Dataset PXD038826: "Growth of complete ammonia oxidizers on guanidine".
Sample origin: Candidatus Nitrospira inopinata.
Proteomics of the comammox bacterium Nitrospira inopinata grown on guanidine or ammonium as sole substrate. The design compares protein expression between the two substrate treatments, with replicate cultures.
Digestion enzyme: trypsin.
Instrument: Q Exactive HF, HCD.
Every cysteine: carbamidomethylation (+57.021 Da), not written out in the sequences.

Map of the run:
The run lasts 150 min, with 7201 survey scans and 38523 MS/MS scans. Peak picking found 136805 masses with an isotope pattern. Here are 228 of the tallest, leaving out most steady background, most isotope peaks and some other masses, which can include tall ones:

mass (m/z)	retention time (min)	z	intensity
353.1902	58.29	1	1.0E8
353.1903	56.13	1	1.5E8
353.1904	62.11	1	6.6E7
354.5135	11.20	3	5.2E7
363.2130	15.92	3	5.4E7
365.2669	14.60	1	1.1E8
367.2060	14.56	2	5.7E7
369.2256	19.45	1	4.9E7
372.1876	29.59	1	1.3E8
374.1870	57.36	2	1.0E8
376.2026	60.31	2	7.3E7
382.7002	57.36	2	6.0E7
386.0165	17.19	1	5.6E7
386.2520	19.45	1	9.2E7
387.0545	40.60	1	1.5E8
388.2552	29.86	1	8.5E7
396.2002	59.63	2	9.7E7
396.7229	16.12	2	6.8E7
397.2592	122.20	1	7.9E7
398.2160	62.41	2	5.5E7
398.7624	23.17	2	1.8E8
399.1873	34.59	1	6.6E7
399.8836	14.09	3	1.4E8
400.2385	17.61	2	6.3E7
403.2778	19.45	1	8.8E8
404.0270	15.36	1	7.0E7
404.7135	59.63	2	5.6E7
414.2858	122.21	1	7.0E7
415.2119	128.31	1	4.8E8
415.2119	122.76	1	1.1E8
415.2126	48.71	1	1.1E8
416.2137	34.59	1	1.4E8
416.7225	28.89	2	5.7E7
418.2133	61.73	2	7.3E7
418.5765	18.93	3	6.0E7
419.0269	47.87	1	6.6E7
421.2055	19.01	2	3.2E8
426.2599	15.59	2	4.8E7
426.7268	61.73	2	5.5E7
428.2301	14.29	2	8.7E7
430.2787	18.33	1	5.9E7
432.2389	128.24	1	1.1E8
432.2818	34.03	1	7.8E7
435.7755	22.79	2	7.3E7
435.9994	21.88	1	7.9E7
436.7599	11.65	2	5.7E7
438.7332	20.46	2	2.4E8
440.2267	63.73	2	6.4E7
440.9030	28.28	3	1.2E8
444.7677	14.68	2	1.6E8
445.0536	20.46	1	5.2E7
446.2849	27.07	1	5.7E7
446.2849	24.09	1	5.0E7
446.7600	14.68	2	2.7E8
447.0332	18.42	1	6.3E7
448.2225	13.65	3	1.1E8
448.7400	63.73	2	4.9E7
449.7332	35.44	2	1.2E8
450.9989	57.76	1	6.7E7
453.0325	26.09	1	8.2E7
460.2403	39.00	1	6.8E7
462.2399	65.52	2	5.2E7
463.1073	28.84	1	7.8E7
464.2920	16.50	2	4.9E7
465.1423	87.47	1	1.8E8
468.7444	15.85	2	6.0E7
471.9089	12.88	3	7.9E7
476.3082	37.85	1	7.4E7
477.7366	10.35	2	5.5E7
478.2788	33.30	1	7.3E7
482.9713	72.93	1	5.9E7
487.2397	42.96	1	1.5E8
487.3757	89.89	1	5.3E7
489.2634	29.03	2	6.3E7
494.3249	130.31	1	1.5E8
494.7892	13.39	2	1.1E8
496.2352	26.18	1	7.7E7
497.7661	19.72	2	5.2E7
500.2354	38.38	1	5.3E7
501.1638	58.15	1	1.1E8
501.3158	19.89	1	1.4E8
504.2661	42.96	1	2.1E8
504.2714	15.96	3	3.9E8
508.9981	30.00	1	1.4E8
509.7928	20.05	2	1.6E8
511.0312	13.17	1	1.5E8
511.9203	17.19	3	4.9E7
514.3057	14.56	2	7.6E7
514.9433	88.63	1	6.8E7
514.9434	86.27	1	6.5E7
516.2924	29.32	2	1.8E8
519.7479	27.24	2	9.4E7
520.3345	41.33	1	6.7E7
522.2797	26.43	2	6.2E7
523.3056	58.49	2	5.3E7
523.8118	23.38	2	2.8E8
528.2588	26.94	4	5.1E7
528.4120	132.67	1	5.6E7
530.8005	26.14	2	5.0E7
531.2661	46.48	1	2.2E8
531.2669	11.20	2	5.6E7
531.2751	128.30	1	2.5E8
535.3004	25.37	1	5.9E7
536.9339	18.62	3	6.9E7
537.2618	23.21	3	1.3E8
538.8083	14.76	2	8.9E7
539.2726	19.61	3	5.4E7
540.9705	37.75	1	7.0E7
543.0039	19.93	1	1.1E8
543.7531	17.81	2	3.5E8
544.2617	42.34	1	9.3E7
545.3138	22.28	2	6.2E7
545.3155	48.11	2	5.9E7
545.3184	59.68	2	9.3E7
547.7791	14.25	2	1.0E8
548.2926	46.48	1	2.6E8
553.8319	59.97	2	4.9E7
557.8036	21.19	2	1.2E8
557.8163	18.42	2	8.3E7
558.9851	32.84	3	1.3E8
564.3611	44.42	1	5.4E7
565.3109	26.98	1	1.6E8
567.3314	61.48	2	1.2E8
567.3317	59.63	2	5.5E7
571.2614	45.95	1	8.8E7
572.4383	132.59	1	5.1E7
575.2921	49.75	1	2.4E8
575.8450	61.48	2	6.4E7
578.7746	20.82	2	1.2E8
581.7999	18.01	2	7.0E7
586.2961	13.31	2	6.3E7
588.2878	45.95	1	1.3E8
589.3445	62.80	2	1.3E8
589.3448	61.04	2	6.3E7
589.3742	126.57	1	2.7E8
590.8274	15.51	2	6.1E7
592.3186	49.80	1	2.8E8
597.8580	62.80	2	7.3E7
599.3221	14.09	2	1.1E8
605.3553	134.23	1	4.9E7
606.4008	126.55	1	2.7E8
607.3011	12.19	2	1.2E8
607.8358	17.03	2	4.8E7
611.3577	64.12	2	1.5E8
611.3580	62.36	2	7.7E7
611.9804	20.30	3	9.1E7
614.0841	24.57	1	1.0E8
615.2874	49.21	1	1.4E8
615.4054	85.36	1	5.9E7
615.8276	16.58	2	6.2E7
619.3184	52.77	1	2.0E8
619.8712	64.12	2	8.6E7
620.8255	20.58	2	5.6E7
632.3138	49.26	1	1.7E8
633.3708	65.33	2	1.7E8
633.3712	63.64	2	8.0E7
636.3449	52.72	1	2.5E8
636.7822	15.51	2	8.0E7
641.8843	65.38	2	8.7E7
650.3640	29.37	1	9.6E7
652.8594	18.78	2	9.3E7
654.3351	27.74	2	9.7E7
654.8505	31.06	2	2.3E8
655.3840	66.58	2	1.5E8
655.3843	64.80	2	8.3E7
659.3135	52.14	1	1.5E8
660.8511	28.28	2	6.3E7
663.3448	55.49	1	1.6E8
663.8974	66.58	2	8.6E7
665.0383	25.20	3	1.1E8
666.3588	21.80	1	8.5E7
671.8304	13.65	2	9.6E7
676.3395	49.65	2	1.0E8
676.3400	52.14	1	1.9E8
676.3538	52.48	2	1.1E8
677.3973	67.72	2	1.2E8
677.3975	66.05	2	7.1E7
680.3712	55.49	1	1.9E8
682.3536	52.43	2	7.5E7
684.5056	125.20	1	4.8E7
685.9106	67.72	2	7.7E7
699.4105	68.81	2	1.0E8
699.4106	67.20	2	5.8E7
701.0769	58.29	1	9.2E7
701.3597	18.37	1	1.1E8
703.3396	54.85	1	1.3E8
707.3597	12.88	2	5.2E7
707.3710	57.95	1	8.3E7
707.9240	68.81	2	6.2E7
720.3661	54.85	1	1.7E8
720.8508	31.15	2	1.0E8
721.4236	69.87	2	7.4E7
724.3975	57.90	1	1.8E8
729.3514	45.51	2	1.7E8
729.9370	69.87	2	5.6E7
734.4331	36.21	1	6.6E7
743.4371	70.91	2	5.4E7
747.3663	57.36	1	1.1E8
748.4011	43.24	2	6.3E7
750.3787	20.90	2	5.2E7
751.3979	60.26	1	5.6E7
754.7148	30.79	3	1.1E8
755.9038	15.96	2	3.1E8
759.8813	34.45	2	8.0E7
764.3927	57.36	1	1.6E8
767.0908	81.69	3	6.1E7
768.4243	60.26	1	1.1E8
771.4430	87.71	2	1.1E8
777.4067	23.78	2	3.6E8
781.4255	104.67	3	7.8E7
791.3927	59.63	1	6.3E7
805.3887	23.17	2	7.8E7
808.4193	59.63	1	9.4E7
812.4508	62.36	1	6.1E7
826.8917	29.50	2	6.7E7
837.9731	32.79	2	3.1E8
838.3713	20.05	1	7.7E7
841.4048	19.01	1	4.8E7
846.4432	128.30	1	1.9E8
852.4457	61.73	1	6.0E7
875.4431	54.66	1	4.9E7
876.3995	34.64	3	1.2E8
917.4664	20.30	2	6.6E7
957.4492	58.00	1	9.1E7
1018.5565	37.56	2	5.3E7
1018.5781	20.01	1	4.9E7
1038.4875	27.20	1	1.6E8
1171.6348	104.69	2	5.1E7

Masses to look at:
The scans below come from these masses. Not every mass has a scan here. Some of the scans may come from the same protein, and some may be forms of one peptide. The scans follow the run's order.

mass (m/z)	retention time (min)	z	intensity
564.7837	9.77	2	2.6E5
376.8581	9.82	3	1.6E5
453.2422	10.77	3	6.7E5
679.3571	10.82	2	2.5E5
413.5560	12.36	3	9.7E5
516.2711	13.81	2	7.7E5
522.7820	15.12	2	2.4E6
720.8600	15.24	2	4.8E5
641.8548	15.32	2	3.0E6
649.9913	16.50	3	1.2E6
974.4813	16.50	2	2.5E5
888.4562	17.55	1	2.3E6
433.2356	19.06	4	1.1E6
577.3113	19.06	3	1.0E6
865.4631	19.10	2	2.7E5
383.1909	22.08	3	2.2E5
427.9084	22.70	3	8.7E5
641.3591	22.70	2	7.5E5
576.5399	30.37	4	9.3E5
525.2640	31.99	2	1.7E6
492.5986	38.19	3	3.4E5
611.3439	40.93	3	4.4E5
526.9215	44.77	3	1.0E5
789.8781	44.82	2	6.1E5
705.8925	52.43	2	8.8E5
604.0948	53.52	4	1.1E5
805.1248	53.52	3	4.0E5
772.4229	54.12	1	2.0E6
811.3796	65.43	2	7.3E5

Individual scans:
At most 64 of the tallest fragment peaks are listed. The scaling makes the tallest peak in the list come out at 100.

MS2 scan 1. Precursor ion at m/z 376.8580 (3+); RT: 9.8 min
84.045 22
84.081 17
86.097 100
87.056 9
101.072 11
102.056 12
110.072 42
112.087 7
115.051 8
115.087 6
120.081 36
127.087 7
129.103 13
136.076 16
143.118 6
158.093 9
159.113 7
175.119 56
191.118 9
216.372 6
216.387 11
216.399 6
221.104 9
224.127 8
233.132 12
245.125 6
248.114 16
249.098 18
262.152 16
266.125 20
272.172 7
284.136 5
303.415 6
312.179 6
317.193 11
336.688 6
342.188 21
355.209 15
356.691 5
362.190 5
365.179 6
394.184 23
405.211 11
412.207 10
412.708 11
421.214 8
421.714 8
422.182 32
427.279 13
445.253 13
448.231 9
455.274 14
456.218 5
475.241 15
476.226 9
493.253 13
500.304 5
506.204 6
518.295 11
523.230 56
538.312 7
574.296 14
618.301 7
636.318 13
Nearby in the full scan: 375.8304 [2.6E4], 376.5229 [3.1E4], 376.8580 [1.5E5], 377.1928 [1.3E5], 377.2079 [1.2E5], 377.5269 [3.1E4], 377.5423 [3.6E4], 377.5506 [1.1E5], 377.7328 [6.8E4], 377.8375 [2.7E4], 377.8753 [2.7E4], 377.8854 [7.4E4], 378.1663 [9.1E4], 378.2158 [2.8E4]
Interpretation: QHQVLTCSR (99%)
From: Vitamin B12-dependent ribonucleotide reductase (nrdZ, A0A0S4KWR8, Candidatus Nitrospira)
Interpreted peaks: 175.119 y1; 262.152 y2; 422.182 y3; 523.230 y4; 636.318 y5; 266.125 b2; 394.184 b3; 493.253 b4; 158.093 y1-NH3; 245.125 y2-NH3; 506.204 y4-NH3; 618.301 y5-H2O; 248.114 b2-H2O; 249.098 b2-NH3; 475.241 b4-H2O; 476.226 b4-NH3; 101.072 a1; 84.045 imm. Q-NH3; 86.097 imm. L/I; 110.072 imm. H; 112.087 imm. R-NH3

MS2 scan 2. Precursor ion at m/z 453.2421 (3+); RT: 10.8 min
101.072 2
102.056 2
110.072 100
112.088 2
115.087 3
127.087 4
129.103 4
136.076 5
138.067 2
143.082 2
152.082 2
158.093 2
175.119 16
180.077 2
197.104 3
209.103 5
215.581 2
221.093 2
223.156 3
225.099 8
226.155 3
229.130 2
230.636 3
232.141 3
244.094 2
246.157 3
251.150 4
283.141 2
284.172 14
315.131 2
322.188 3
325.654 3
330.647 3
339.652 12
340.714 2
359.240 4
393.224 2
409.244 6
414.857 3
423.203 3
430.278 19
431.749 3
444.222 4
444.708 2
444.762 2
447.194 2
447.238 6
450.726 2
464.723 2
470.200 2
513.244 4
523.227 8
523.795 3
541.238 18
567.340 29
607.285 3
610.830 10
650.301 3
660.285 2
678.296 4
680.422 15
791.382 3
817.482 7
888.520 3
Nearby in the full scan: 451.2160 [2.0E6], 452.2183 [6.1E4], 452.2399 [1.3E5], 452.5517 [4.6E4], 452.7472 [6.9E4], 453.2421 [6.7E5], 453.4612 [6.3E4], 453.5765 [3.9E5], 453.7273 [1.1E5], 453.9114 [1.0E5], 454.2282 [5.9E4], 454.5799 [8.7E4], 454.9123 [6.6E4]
Interpretation: HSSSAAHLHALAR (99%)
From: Vitamin B12-dependent ribonucleotide reductase (nrdZ, A0A0S4KWR8, Candidatus Nitrospira)
Interpreted peaks: 175.119 y1; 246.157 y2; 359.240 y3; 430.278 y4; 567.340 y5; 284.172 y5²⁺; 680.422 y6; 340.714 y6²⁺; 817.482 y7; 409.244 y7²⁺; 888.520 y8; 444.762 y8²⁺; 523.795 y10²⁺; 610.830 y12²⁺; 225.099 b2; 470.200 b5; 541.238 b6; 678.296 b7; 339.652 b7²⁺; 791.382 b8; 464.723 b9²⁺; 158.093 y1-NH3; 229.130 y2-NH3; 523.227 b6-H2O; 660.285 b7-H2O; 330.647 b7-H2O²⁺; 197.104 a2; 513.244 a6; 650.301 a7; 447.238 parent-H2O³⁺; 115.087 int. AA-CO; 143.082 int. AA; 209.103 int. AH; 223.156 int. HL-CO; 251.150 int. HL; 322.188 int. AHL; 393.224 int. AAHL; 110.072 imm. H; 112.088 imm. R-NH3

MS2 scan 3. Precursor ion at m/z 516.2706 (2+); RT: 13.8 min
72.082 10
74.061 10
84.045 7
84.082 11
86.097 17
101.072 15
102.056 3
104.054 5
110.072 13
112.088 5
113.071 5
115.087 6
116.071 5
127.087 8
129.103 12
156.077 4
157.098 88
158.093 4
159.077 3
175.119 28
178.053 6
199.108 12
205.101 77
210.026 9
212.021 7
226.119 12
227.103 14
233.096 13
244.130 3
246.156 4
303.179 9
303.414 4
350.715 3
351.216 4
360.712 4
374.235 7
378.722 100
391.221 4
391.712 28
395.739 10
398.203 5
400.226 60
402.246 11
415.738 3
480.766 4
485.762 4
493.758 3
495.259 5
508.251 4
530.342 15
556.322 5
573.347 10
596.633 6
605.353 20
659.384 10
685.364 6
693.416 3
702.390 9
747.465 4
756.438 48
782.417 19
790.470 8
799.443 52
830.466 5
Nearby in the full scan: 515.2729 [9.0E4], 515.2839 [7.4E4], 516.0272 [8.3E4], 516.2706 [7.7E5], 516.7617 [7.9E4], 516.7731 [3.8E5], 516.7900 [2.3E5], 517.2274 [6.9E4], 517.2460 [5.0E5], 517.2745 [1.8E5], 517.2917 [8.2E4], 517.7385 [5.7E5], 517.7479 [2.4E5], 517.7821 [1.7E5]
Interpretation: TMPEK(+43.01)VQR (90%)
From: Uncharacterized protein (NITINOP_3062, A0A0S4L1Z9, Candidatus Nitrospira)
Interpreted peaks: 175.119 y1; 303.179 y2; 402.246 y3; 573.347 y4; 702.390 y5; 799.443 y6; 400.226 y6²⁺; 233.096 b2; 158.093 y1-NH3; 556.322 y4-NH3; 685.364 y5-NH3; 782.417 y6-NH3; 391.221 y6-H2O²⁺; 391.712 y6-NH3²⁺; 74.061 a1; 205.101 a2; 398.203 int. PEK(+43.01); 72.082 imm. V; 84.045 imm. E-H2O; 101.072 imm. Q; 102.056 imm. E; 104.054 imm. M; 112.088 imm. R-NH3

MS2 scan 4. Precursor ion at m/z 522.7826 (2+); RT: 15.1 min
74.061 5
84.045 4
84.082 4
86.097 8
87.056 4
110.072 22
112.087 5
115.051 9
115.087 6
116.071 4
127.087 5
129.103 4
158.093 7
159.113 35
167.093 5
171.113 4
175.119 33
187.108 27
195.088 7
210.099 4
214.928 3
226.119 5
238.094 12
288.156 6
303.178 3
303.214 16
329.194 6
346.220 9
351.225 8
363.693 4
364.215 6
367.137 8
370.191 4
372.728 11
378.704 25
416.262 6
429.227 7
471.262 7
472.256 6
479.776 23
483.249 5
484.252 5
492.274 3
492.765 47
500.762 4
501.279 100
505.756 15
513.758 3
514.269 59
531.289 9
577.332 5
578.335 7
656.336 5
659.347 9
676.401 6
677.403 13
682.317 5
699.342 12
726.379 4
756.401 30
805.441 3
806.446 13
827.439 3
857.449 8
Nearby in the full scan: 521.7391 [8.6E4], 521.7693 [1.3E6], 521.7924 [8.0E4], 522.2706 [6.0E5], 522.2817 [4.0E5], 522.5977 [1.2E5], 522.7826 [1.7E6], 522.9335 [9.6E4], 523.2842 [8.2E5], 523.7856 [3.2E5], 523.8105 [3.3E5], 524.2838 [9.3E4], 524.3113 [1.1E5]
Interpretation: SVTPQDIQR with an M+1 precursor (99%)
From: Putative Zn-dependent peptidase, M16 family (NITINOP_1393, A0A0S4KSW6, Candidatus Nitrospira)
Interpreted peaks: 175.119 y1; 303.178 y2; 416.262 y3; 531.289 y4; 659.347 y5; 756.401 y6; 378.704 y6²⁺; 857.449 y7; 429.227 y7²⁺; 187.108 b2; 288.156 b3; 158.093 y1-NH3; 370.191 y6-NH3²⁺; 159.113 a2; 74.061 imm. T; 84.045 imm. Q-NH3; 86.097 imm. L/I; 112.087 imm. R-NH3

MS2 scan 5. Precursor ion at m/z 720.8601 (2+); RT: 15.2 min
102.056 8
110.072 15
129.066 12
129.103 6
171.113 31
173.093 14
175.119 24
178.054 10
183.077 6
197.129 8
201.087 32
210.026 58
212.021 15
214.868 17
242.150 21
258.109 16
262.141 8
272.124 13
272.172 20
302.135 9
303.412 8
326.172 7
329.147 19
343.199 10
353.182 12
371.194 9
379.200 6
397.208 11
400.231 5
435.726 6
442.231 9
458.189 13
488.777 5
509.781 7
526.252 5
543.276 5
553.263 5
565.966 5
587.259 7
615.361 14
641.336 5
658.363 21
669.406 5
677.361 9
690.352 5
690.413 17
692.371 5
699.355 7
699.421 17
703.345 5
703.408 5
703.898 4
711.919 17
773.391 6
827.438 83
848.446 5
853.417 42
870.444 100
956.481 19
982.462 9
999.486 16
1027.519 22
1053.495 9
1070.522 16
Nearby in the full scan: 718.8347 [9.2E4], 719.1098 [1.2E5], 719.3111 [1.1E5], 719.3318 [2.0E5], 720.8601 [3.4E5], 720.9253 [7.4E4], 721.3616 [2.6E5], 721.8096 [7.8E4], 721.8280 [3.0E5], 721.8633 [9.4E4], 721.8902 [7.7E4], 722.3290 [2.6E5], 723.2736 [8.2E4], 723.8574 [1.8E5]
Interpretation: LGAEAEPDSK(+43.01)QPR (90%)
From: Acetoacetate metabolism regulatory protein AtoC (atoC, A0A0S4KYD8, Candidatus Nitrospira)
Interpreted peaks: 175.119 y1; 272.172 y2; 400.231 y3; 658.363 y5; 773.391 y6; 870.444 y7; 435.726 y7²⁺; 999.486 y8; 1070.522 y9; 171.113 b2; 242.150 b3; 371.194 b4; 442.231 b5; 641.336 y5-NH3; 853.417 y7-NH3; 982.462 y8-NH3; 1053.495 y9-NH3; 353.182 b4-H2O; 553.263 b6-H2O; 343.199 a4; 258.109 int. GAE; 272.124 int. AEA; 329.147 int. GAEA; 102.056 imm. E

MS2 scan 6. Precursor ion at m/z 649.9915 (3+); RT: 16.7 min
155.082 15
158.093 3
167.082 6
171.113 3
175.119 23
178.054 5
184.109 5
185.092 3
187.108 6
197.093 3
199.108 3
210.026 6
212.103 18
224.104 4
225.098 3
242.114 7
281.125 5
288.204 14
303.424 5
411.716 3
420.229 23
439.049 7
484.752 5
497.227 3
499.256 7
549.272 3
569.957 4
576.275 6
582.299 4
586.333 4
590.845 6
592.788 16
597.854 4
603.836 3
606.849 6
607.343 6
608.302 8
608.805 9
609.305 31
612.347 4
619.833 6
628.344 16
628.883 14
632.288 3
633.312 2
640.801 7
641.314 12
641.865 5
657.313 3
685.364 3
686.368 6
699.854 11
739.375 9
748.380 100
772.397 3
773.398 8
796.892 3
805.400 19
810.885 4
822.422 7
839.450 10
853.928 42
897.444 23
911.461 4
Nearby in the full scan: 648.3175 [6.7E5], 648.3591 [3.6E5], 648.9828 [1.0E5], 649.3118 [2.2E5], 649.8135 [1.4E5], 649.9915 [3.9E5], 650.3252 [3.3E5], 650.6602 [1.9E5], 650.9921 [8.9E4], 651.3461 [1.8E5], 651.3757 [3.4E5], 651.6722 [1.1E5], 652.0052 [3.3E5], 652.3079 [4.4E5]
Interpretation: GPSPNPTLSEEPPQRGER (99%)
From: Putative Zn-dependent peptidase, M16 family (NITINOP_1393, A0A0S4KSW6, Candidatus Nitrospira)
Interpreted peaks: 175.119 y1; 839.450 y7; 420.229 y7²⁺; 484.752 y8²⁺; 549.272 y9²⁺; 592.788 y10²⁺; 699.854 y12²⁺; 748.380 y13²⁺; 805.400 y14²⁺; 853.928 y15²⁺; 897.444 y16²⁺; 155.082 b2; 242.114 b3; 158.093 y1-NH3; 822.422 y7-NH3; 411.716 y7-NH3²⁺; 739.375 y13-H2O²⁺; 796.892 y14-NH3²⁺; 224.104 b3-H2O; 167.082 int. PS-H2O; 171.113 int. PT-CO; 184.109 int. PN-CO; 185.092 int. PS; 199.108 int. PT; 212.103 int. PN; 657.313 int. PTLSEE

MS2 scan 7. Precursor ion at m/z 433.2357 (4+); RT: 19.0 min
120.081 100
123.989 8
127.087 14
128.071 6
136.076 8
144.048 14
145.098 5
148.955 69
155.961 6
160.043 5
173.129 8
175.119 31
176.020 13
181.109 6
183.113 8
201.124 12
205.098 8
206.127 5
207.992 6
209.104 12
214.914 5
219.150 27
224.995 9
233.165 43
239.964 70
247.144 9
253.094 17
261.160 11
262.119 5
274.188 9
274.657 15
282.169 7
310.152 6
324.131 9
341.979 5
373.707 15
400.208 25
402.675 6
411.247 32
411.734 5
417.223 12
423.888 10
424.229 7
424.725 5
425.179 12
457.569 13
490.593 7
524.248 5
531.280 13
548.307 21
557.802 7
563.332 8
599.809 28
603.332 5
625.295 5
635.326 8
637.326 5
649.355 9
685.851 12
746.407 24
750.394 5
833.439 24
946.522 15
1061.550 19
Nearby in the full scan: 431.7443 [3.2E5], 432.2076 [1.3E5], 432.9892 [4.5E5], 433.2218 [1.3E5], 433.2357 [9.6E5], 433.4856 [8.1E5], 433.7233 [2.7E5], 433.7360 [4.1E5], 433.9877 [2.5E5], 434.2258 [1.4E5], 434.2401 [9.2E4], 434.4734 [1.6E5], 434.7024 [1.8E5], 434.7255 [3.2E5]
Interpretation: LFVTAHDISPTHHVR (99%)
From: Vitamin B12-dependent ribonucleotide reductase (nrdZ, A0A0S4KWR8, Candidatus Nitrospira)
Interpreted peaks: 175.119 y1; 274.188 y2; 411.247 y3; 206.127 y3²⁺; 548.307 y4; 274.657 y4²⁺; 649.355 y5; 746.407 y6; 373.707 y6²⁺; 833.439 y7; 417.223 y7²⁺; 946.522 y8; 1061.550 y9; 531.280 y9²⁺; 599.809 y10²⁺; 400.208 y10³⁺; 635.326 y11²⁺; 423.888 y11³⁺; 685.851 y12²⁺; 457.569 y12³⁺; 490.593 y13³⁺; 261.160 b2; 233.165 a2; 173.129 int. VT-CO; 181.109 int. AH-CO; 183.113 int. VT-H2O; 201.124 int. VT; 209.104 int. AH; 219.150 int. FV-CO; 247.144 int. FV; 253.094 int. HD; 310.152 int. TAH; 324.131 int. AHD; 425.179 int. TAHD; 120.081 imm. F

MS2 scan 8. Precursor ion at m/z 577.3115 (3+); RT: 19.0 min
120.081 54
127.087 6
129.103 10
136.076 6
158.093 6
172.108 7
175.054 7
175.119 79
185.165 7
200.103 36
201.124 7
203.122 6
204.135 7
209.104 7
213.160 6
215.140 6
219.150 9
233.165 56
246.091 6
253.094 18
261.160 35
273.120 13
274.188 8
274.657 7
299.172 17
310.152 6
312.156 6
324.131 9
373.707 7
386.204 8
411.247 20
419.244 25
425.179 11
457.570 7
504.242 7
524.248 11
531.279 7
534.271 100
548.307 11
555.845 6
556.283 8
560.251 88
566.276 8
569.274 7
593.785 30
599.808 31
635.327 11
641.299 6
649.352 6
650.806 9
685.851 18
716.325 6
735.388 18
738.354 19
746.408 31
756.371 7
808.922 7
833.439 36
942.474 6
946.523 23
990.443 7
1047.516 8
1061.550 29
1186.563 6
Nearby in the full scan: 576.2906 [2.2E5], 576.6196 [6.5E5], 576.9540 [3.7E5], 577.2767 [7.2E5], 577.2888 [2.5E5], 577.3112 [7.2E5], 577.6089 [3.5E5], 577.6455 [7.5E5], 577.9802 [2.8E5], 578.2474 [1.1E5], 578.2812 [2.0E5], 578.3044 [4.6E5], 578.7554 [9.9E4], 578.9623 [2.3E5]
The same neutral mass as scan 7, in a different charge state and at about the same time. Recurring here: scan 7's y7, y8, y9, y9²⁺, y10²⁺, y11²⁺, y12²⁺ and y12³⁺.
Interpretation: LFVTAHDISPTHHVR (99%)
From: Vitamin B12-dependent ribonucleotide reductase (nrdZ, A0A0S4KWR8, Candidatus Nitrospira)
Interpreted peaks: 175.119 y1; 274.188 y2; 411.247 y3; 548.307 y4; 274.657 y4²⁺; 649.352 y5; 746.408 y6; 373.707 y6²⁺; 833.439 y7; 946.523 y8; 1061.550 y9; 531.279 y9²⁺; 599.808 y10²⁺; 635.327 y11²⁺; 685.851 y12²⁺; 457.570 y12³⁺; 735.388 y13²⁺; 808.922 y14²⁺; 261.160 b2; 158.093 y1-NH3; 233.165 a2; 201.124 int. VT; 209.104 int. AH; 253.094 int. HD; 310.152 int. TAH; 324.131 int. AHD; 425.179 int. TAHD; 120.081 imm. F

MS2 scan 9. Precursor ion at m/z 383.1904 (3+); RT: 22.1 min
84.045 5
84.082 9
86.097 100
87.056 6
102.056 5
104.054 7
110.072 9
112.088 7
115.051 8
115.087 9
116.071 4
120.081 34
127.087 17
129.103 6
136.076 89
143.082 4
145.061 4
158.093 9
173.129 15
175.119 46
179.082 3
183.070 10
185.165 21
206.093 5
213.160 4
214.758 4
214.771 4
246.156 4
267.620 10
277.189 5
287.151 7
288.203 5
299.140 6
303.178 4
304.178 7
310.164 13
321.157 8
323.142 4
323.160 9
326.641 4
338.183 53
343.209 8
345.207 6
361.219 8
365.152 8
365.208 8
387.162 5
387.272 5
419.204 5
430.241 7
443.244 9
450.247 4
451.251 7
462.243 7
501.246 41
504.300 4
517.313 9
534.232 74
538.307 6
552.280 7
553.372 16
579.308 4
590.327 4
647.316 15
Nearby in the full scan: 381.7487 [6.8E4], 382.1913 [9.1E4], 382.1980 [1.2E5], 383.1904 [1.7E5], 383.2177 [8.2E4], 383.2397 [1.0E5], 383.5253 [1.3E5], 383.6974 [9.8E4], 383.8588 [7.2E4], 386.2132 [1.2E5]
Interpretation: FRDDLYYR (99%)
From: Acetoacetate metabolism regulatory protein AtoC (atoC, A0A0S4KYD8, Candidatus Nitrospira)
Interpreted peaks: 175.119 y1; 338.183 y2; 501.246 y3; 304.178 b2; 419.204 b3; 534.232 b4; 267.620 b4²⁺; 647.316 b5; 158.093 y1-NH3; 321.157 y2-NH3; 287.151 b2-NH3; 387.162 int. RDD; 86.097 imm. L/I; 112.088 imm. R-NH3; 120.081 imm. F; 136.076 imm. Y

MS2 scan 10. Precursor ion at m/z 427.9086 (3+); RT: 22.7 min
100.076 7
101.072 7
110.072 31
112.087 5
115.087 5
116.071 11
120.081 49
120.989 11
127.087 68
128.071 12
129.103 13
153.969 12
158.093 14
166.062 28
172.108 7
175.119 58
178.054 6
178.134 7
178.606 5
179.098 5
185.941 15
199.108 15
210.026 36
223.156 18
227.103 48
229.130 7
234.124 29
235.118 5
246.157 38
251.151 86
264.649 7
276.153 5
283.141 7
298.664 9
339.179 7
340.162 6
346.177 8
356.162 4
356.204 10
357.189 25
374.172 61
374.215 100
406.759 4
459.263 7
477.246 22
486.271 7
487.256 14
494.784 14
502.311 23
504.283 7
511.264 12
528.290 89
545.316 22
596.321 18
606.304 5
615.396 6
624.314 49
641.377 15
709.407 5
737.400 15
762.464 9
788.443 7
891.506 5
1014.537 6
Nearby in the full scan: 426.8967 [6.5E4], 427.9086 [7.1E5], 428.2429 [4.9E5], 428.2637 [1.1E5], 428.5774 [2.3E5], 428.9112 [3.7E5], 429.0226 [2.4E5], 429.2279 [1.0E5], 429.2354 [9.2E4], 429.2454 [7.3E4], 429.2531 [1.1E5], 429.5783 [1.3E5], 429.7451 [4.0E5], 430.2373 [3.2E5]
Interpretation: LHPEFLK(+43.01)QAR (90%)
From: Vitamin B12-dependent ribonucleotide reductase (nrdZ, A0A0S4KWR8, Candidatus Nitrospira)
Interpreted peaks: 175.119 y1; 246.157 y2; 374.215 y3; 545.316 y4; 251.151 b2; 477.246 b4; 624.314 b5; 737.400 b6; 158.093 y1-NH3; 229.130 y2-NH3; 356.204 y3-H2O; 357.189 y3-NH3; 179.098 y3-NH3²⁺; 528.290 y4-NH3; 264.649 y4-NH3²⁺; 641.377 y5-NH3; 788.443 y6-NH3; 1014.537 y8-NH3; 606.304 b5-H2O; 223.156 a2; 596.321 a5; 709.407 a6; 199.108 int. PE-CO; 227.103 int. PE; 235.118 int. HP; 356.162 int. PEF-H2O; 374.172 int. PEF; 487.256 int. PEFL; 101.072 imm. Q; 110.072 imm. H; 112.087 imm. R-NH3; 120.081 imm. F

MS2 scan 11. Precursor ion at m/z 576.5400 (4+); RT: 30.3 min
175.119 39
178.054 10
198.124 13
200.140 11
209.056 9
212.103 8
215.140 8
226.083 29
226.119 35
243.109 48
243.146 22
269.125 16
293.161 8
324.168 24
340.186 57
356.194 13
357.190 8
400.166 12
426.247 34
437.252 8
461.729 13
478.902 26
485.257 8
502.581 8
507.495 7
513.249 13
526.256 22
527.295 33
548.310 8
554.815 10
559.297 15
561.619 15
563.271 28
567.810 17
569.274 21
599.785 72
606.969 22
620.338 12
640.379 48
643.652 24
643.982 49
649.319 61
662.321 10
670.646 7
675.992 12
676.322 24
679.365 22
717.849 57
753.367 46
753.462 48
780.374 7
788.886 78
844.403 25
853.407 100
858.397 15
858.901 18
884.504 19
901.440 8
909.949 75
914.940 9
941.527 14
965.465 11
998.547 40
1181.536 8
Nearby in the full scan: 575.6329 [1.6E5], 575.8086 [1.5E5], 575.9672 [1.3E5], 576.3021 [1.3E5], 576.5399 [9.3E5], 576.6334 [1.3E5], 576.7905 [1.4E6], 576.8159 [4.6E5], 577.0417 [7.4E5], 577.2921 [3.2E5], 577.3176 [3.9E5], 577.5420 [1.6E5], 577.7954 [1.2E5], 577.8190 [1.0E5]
Interpretation: AK(+43.01)NQLEAAHVFEQDSNFRR (75%) / (+43.01)-AKNQLEAAHVFEQDSNFRR (15%)
The site of the modification is ambiguous.
From: Putative Zn-dependent peptidase, M16 family (NITINOP_1393, A0A0S4KSW6, Candidatus Nitrospira)
Interpreted peaks under the best match: 175.119 y1; 679.365 y5; 340.186 y5²⁺; 461.729 y7²⁺; 526.256 y8²⁺; 599.785 y9²⁺; 649.319 y10²⁺; 717.849 y11²⁺; 478.902 y11³⁺; 753.367 y12²⁺; 502.581 y12³⁺; 788.886 y13²⁺; 853.407 y14²⁺; 569.274 y14³⁺; 909.949 y15²⁺; 606.969 y15³⁺; 243.146 b2; 357.190 b3; 1181.536 y9-NH3; 780.374 y13-NH3²⁺; 844.403 y14-H2O²⁺; 901.440 y15-NH3²⁺; 965.465 y16-NH3²⁺; 226.119 b2-NH3; 243.109 int. NQ; 356.194 int. NQL; 513.249 int. HVFE; 527.295 int. K(+43.01)NQL

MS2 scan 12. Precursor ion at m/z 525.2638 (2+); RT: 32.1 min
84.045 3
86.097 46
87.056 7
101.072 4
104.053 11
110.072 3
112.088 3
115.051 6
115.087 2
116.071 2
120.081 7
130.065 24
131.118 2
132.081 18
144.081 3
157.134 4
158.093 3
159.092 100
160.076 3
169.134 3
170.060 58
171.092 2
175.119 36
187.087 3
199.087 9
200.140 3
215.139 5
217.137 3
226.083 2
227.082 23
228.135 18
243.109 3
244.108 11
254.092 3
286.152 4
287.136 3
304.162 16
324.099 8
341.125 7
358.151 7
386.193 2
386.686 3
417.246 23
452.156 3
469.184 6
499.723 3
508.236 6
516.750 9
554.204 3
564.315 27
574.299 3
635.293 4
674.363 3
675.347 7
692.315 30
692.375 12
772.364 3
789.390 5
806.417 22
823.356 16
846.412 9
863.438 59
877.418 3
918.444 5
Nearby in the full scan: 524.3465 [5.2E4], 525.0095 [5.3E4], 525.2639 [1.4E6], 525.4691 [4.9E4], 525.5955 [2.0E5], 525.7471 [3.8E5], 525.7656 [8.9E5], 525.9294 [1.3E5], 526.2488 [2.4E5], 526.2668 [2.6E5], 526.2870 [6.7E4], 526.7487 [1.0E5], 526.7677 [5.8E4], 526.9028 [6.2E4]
Interpretation: WGNQFLER (99%)
From: Putative Zn-dependent peptidase, M16 family (NITINOP_1393, A0A0S4KSW6, Candidatus Nitrospira)
Interpreted peaks: 175.119 y1; 304.162 y2; 417.246 y3; 564.315 y4; 692.375 y5; 806.417 y6; 863.438 y7; 244.108 b2; 358.151 b3; 158.093 y1-NH3; 286.152 y2-H2O; 287.136 y2-NH3; 674.363 y5-H2O; 675.347 y5-NH3; 789.390 y6-NH3; 846.412 y7-NH3; 341.125 b3-NH3; 469.184 b4-NH3; 516.750 parent-NH3²⁺; 243.109 int. NQ; 84.045 imm. E-H2O; 86.097 imm. L/I; 87.056 imm. N; 101.072 imm. Q; 112.088 imm. R-NH3; 120.081 imm. F; 159.092 imm. W

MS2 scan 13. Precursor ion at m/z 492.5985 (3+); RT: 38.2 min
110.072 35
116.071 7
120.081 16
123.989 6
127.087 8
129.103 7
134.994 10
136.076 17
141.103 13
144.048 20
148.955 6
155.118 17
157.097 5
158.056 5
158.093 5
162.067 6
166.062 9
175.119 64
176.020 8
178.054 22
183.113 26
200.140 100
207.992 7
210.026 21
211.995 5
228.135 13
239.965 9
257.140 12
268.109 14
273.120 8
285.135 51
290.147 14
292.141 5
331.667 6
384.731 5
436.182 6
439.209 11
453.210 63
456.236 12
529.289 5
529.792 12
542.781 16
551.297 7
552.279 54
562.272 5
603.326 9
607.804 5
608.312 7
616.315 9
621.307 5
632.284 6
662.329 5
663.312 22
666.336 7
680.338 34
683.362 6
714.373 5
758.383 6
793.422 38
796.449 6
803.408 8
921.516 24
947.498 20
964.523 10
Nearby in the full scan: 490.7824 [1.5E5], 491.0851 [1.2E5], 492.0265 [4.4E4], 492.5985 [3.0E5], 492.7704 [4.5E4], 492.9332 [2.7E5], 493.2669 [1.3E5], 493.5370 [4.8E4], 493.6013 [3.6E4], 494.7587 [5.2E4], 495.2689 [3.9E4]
Interpretation: (+43.01)-NIFHKLQVYDR (70%) / NIFHK(+43.01)LQVYDR (15%)
The site of the modification is ambiguous.
From: Transcriptional regulatory protein LiaR (liaR, A0A0S4KSB2, Candidatus Nitrospira)
Interpreted peaks under the best match: 175.119 y1; 290.147 y2; 453.210 y3; 552.279 y4; 680.338 y5; 793.422 y6; 921.516 y7; 529.792 y8²⁺; 603.326 y9²⁺; 158.056 b1; 683.362 b5; 796.449 b6; 158.093 y1-NH3; 273.120 y2-NH3; 436.182 y3-NH3; 662.329 y5-H2O; 663.312 y5-NH3; 331.667 y5-H2O²⁺; 666.336 b5-NH3; 200.140 int. QV-CO; 228.135 int. QV; 257.140 int. FH-CO; 285.135 int. FH; 110.072 imm. H; 120.081 imm. F; 136.076 imm. Y

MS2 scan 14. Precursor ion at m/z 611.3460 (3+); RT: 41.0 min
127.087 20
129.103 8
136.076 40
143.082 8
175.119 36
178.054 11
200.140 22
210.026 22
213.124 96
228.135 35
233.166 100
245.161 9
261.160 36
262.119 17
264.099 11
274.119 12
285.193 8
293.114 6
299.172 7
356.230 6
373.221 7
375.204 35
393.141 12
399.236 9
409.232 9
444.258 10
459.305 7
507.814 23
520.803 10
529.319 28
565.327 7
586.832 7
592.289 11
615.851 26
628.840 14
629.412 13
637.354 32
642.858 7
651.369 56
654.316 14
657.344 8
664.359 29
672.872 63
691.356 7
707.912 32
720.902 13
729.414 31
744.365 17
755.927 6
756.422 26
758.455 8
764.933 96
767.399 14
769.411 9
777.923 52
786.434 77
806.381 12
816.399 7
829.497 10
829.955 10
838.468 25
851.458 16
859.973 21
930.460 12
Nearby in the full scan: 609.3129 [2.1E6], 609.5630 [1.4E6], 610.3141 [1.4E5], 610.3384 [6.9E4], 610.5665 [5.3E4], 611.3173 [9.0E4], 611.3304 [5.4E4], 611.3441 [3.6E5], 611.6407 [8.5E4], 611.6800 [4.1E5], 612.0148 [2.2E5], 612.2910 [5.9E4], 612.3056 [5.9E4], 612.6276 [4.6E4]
Interpretation: LFNLATDVIK(+43.01)QGGTRR (65%)
From: Vitamin B12-dependent ribonucleotide reductase (nrdZ, A0A0S4KWR8, Candidatus Nitrospira), if the peptide is right
Interpreted peaks: 175.119 y1; 529.319 y9²⁺; 586.832 y10²⁺; 637.354 y11²⁺; 672.872 y12²⁺; 729.414 y13²⁺; 786.434 y14²⁺; 859.973 y15²⁺; 261.160 b2; 375.204 b3; 657.344 y6-NH3; 520.803 y9-NH3²⁺; 628.840 y11-NH3²⁺; 664.359 y12-NH3²⁺; 720.902 y13-NH3²⁺; 777.923 y14-NH3²⁺; 851.458 y15-NH3²⁺; 233.166 a2; 200.140 int. NL-CO; 228.135 int. NL; 262.119 int. FN; 285.193 int. IK(+43.01); 299.172 int. NLA

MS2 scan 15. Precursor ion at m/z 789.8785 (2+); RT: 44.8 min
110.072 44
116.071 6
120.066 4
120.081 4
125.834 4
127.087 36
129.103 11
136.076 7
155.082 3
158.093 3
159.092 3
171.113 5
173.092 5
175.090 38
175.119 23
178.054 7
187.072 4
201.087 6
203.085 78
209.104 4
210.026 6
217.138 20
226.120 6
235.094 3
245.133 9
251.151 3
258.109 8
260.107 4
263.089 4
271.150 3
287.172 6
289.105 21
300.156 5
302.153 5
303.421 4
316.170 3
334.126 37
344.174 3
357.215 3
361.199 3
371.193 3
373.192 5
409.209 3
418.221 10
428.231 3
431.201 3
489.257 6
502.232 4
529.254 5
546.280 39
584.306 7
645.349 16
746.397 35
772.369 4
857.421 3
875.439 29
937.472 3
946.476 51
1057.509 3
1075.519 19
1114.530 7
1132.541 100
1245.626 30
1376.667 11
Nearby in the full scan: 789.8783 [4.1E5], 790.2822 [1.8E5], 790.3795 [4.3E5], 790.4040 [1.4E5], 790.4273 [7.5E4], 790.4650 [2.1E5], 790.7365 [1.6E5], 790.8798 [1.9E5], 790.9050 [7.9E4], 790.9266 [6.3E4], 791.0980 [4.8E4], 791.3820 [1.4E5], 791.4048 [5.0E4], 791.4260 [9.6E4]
Interpretation: AMMLGEAETVGAGWR (99%)
From: Putative Zn-dependent peptidase, M16 family (NITINOP_1393, A0A0S4KSW6, Candidatus Nitrospira)
Interpreted peaks: 175.119 y1; 361.199 y2; 418.221 y3; 489.257 y4; 546.280 y5; 645.349 y6; 746.397 y7; 875.439 y8; 946.476 y9; 1075.519 y10; 1132.541 y11; 1245.626 y12; 1376.667 y13; 203.085 b2; 334.126 b3; 158.093 y1-NH3; 344.174 y2-NH3; 529.254 y5-NH3; 857.421 y8-H2O; 1057.509 y10-H2O; 1114.530 y11-H2O; 175.090 a2; 171.113 int. LG; 173.092 int. EA-CO; 187.072 int. GE; 201.087 int. EA; 217.138 int. ML-CO; 235.094 int. MM-CO; 245.133 int. ML; 258.109 int. GEA; 263.089 int. MM; 300.156 int. LGE; 302.153 int. MLG; 371.193 int. LGEA; 159.092 imm. W

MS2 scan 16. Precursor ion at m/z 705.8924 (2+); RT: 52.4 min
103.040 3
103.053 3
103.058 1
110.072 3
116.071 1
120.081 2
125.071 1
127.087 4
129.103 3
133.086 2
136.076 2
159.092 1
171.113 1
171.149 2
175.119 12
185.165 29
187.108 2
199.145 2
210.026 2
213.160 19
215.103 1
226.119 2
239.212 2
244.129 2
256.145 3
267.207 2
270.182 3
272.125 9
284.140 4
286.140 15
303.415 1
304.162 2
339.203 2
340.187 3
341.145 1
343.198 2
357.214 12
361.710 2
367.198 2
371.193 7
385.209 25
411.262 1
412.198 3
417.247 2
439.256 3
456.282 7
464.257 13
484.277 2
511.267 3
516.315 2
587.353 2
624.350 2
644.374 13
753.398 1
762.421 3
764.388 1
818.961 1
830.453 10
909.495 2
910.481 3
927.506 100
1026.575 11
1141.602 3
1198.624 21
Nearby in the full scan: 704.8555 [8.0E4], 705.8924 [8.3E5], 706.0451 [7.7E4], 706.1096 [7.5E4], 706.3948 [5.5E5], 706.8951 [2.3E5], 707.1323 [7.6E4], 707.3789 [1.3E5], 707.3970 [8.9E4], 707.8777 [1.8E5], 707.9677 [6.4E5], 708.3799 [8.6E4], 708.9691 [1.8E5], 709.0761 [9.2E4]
Interpretation: VLGDVPWGAVIER (99%)
From: PilZ domain-containing protein (NITINOP_1085, A0A0S4KNN5, Candidatus Nitrospira)
Interpreted peaks: 175.119 y1; 304.162 y2; 417.247 y3; 516.315 y4; 587.353 y5; 644.374 y6; 830.453 y7; 927.506 y8; 464.257 y8²⁺; 1026.575 y9; 1141.602 y10; 1198.624 y11; 213.160 b2; 270.182 b3; 385.209 b4; 484.277 b5; 909.495 y8-H2O; 910.481 y8-NH3; 367.198 b4-H2O; 185.165 a2; 357.214 a4; 456.282 a5; 171.113 int. LG; 187.108 int. DV-CO; 215.103 int. DV; 256.145 int. PW-CO; 272.125 int. GDV; 284.140 int. PW; 286.140 int. LGD; 412.198 int. PWGA; 511.267 int. PWGAV; 624.350 int. PWGAVI; 159.092 imm. W

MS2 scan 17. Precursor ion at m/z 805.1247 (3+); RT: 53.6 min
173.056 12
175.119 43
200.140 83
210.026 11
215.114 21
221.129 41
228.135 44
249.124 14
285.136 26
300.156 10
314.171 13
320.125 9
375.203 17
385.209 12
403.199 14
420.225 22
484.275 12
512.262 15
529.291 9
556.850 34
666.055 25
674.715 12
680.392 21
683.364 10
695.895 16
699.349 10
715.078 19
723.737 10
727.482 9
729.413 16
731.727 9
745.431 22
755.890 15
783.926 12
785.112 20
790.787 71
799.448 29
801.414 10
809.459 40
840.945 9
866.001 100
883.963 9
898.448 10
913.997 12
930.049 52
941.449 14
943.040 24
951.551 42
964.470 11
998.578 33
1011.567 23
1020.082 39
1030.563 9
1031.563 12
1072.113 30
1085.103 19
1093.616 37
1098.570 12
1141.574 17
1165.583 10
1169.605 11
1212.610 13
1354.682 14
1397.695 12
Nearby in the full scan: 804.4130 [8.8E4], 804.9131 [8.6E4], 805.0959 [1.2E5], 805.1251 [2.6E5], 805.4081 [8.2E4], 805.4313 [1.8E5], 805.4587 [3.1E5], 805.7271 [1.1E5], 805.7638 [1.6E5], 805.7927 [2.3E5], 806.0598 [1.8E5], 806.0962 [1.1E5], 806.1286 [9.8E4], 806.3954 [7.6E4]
Interpretation: NIFHK(+43.01)LQVYDRTQAAILAIR (90%)
From: Transcriptional regulatory protein LiaR (liaR, A0A0S4KSB2, Candidatus Nitrospira)
Interpreted peaks: 175.119 y1; 727.482 y7; 556.850 y10²⁺; 695.895 y12²⁺; 745.431 y13²⁺; 809.459 y14²⁺; 866.001 y15²⁺; 951.551 y16²⁺; 1020.082 y17²⁺; 680.392 y17³⁺; 1093.616 y18²⁺; 729.413 y18³⁺; 228.135 b2; 375.203 b3; 512.262 b4; 683.364 b5; 943.040 y16-NH3²⁺; 1011.567 y17-NH3²⁺; 1085.103 y18-NH3²⁺; 1169.605 b9-NH3; 200.140 a2; 799.448 parent-NH3³⁺; 285.136 int. FH

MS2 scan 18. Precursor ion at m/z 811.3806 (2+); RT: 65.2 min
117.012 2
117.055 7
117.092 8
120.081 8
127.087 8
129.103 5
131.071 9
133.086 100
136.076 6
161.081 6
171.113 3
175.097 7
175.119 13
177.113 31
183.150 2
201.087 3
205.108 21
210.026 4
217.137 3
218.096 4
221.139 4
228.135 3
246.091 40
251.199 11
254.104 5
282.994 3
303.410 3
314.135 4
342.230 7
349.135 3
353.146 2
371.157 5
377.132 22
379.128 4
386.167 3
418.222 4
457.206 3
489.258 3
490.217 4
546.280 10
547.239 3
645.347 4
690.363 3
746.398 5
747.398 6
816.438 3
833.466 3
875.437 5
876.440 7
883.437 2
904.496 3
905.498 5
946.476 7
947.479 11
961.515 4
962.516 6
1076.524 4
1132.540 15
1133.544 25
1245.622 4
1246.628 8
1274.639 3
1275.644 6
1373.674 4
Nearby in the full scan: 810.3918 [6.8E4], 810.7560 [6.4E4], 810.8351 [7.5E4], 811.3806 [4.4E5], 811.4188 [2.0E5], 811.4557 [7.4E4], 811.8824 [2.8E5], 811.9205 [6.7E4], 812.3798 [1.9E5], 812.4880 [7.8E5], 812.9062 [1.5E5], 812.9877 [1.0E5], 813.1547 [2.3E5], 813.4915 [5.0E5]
Against scan 15, this peptide measures about 43.00 Da heavier. The peaks in common include that scan's y4, y5, y6, y7, y8, y9, y11 and y12. Moved by the same mass: scan 15's b2 to 246.091, b3 to 377.132.
Interpretation: (+43.01)-AMMLGEAETVGAGWR (90%)
From: Putative Zn-dependent peptidase, M16 family (NITINOP_1393, A0A0S4KSW6, Candidatus Nitrospira)
Interpreted peaks: 175.119 y1; 418.222 y3; 489.258 y4; 546.280 y5; 645.347 y6; 746.398 y7; 875.437 y8; 946.476 y9; 1132.540 y11; 1245.622 y12; 246.091 b2; 377.132 b3; 490.217 b4; 547.239 b5; 218.096 a2; 349.135 a3; 228.135 int. VGA

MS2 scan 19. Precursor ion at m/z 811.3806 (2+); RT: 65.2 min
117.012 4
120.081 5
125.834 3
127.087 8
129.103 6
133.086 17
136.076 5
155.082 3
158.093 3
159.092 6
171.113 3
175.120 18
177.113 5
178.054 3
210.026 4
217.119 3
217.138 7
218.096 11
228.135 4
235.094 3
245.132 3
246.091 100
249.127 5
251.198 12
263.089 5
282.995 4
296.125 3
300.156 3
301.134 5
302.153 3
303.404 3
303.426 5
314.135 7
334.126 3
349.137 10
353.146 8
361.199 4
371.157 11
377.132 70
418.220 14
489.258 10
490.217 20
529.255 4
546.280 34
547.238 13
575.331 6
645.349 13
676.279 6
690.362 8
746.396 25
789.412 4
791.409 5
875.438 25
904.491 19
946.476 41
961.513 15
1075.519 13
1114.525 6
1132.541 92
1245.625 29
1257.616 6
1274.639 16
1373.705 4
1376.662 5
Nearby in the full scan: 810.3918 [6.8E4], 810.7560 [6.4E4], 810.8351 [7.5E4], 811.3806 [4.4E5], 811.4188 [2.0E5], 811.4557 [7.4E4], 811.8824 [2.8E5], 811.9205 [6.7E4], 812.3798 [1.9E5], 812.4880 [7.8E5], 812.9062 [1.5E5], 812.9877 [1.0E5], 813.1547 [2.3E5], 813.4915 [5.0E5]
The same precursor as scan 18 and at about the same time. The peaks in common include that scan's y4, y5, y6, y7, y8, y9, y11 and y12.
Interpretation: (+43.01)-AMMLGEAETVGAGWR (90%)
From: Putative Zn-dependent peptidase, M16 family (NITINOP_1393, A0A0S4KSW6, Candidatus Nitrospira)
Interpreted peaks: 175.120 y1; 361.199 y2; 418.220 y3; 489.258 y4; 546.280 y5; 645.349 y6; 746.396 y7; 875.438 y8; 946.476 y9; 1075.519 y10; 1132.541 y11; 1245.625 y12; 1376.662 y13; 246.091 b2; 377.132 b3; 490.217 b4; 547.238 b5; 676.279 b6; 158.093 y1-NH3; 529.255 y5-NH3; 1114.525 y11-H2O; 218.096 a2; 349.137 a3; 171.113 int. LG; 217.138 int. ML-CO; 228.135 int. VGA; 235.094 int. MM-CO; 245.132 int. ML; 263.089 int. MM; 300.156 int. LGE; 302.153 int. MLG; 159.092 imm. W

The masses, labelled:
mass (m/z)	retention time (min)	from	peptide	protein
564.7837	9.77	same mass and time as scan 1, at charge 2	QHQVLTCSR	nrdZ
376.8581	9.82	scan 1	QHQVLTCSR	nrdZ
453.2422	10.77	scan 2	HSSSAAHLHALAR	nrdZ
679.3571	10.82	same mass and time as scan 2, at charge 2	HSSSAAHLHALAR	nrdZ
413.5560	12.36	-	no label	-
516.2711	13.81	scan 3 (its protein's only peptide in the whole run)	TMPEK(+43.01)VQR	Uncharacterized protein (A0A0S4L1Z9) (rests on one peptide)
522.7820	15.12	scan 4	SVTPQDIQR with an M+1 precursor	Putative Zn-dependent peptidase, M16 family (A0A0S4KSW6)
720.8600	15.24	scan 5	LGAEAEPDSK(+43.01)QPR	atoC
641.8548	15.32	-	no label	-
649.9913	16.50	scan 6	GPSPNPTLSEEPPQRGER	Putative Zn-dependent peptidase, M16 family (A0A0S4KSW6)
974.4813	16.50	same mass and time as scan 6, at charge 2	GPSPNPTLSEEPPQRGER	Putative Zn-dependent peptidase, M16 family (A0A0S4KSW6)
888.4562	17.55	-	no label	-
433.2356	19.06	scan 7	LFVTAHDISPTHHVR	nrdZ
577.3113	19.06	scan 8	LFVTAHDISPTHHVR	nrdZ
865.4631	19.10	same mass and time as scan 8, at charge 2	LFVTAHDISPTHHVR	nrdZ
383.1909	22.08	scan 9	FRDDLYYR	atoC
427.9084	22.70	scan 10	LHPEFLK(+43.01)QAR	nrdZ
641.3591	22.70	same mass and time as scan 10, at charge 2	LHPEFLK(+43.01)QAR	nrdZ
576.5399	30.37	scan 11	AK(+43.01)NQLEAAHVFEQDSNFRR (site uncertain)	Putative Zn-dependent peptidase, M16 family (A0A0S4KSW6)
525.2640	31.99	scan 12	WGNQFLER	Putative Zn-dependent peptidase, M16 family (A0A0S4KSW6)
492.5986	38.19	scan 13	(+43.01)-NIFHKLQVYDR (site uncertain)	liaR
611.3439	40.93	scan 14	LFNLATDVIK(+43.01)QGGTRR (uncertain)	nrdZ, if the peptide is right
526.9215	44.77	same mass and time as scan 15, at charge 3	AMMLGEAETVGAGWR	Putative Zn-dependent peptidase, M16 family (A0A0S4KSW6)
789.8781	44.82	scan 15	AMMLGEAETVGAGWR	Putative Zn-dependent peptidase, M16 family (A0A0S4KSW6)
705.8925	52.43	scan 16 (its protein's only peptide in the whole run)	VLGDVPWGAVIER	PilZ domain-containing protein (A0A0S4KNN5) (rests on one peptide)
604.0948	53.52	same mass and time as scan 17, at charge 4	NIFHK(+43.01)LQVYDRTQAAILAIR	liaR
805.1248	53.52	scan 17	NIFHK(+43.01)LQVYDRTQAAILAIR	liaR
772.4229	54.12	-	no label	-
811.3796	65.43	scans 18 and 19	(+43.01)-AMMLGEAETVGAGWR	Putative Zn-dependent peptidase, M16 family (A0A0S4KSW6)

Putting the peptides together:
- Scans 1, 2, 7, 8 and 10: 4 peptides of Vitamin B12-dependent ribonucleotide reductase (nrdZ, A0A0S4KWR8, Candidatus Nitrospira). These scans cover residues 54-66, 463-472, 504-518 and 570-578 of its 582 residues. Scan 14 may belong here too.
- Scans 4, 6, 11, 12, 15, 18 and 19: 5 peptides of Putative Zn-dependent peptidase, M16 family (NITINOP_1393, A0A0S4KSW6, Candidatus Nitrospira). These scans cover residues 249-266, 378-419 and 422-430 of its 467 residues.
- Scans 5 and 9: 2 peptides of Acetoacetate metabolism regulatory protein AtoC (atoC, A0A0S4KYD8, Candidatus Nitrospira). These scans cover residues 296-303 and 390-402 of its 469 residues.
- Scans 13 and 17: 2 peptides of Transcriptional regulatory protein LiaR (liaR, A0A0S4KSB2, Candidatus Nitrospira). These scans cover residues 194-213 of its 223 residues.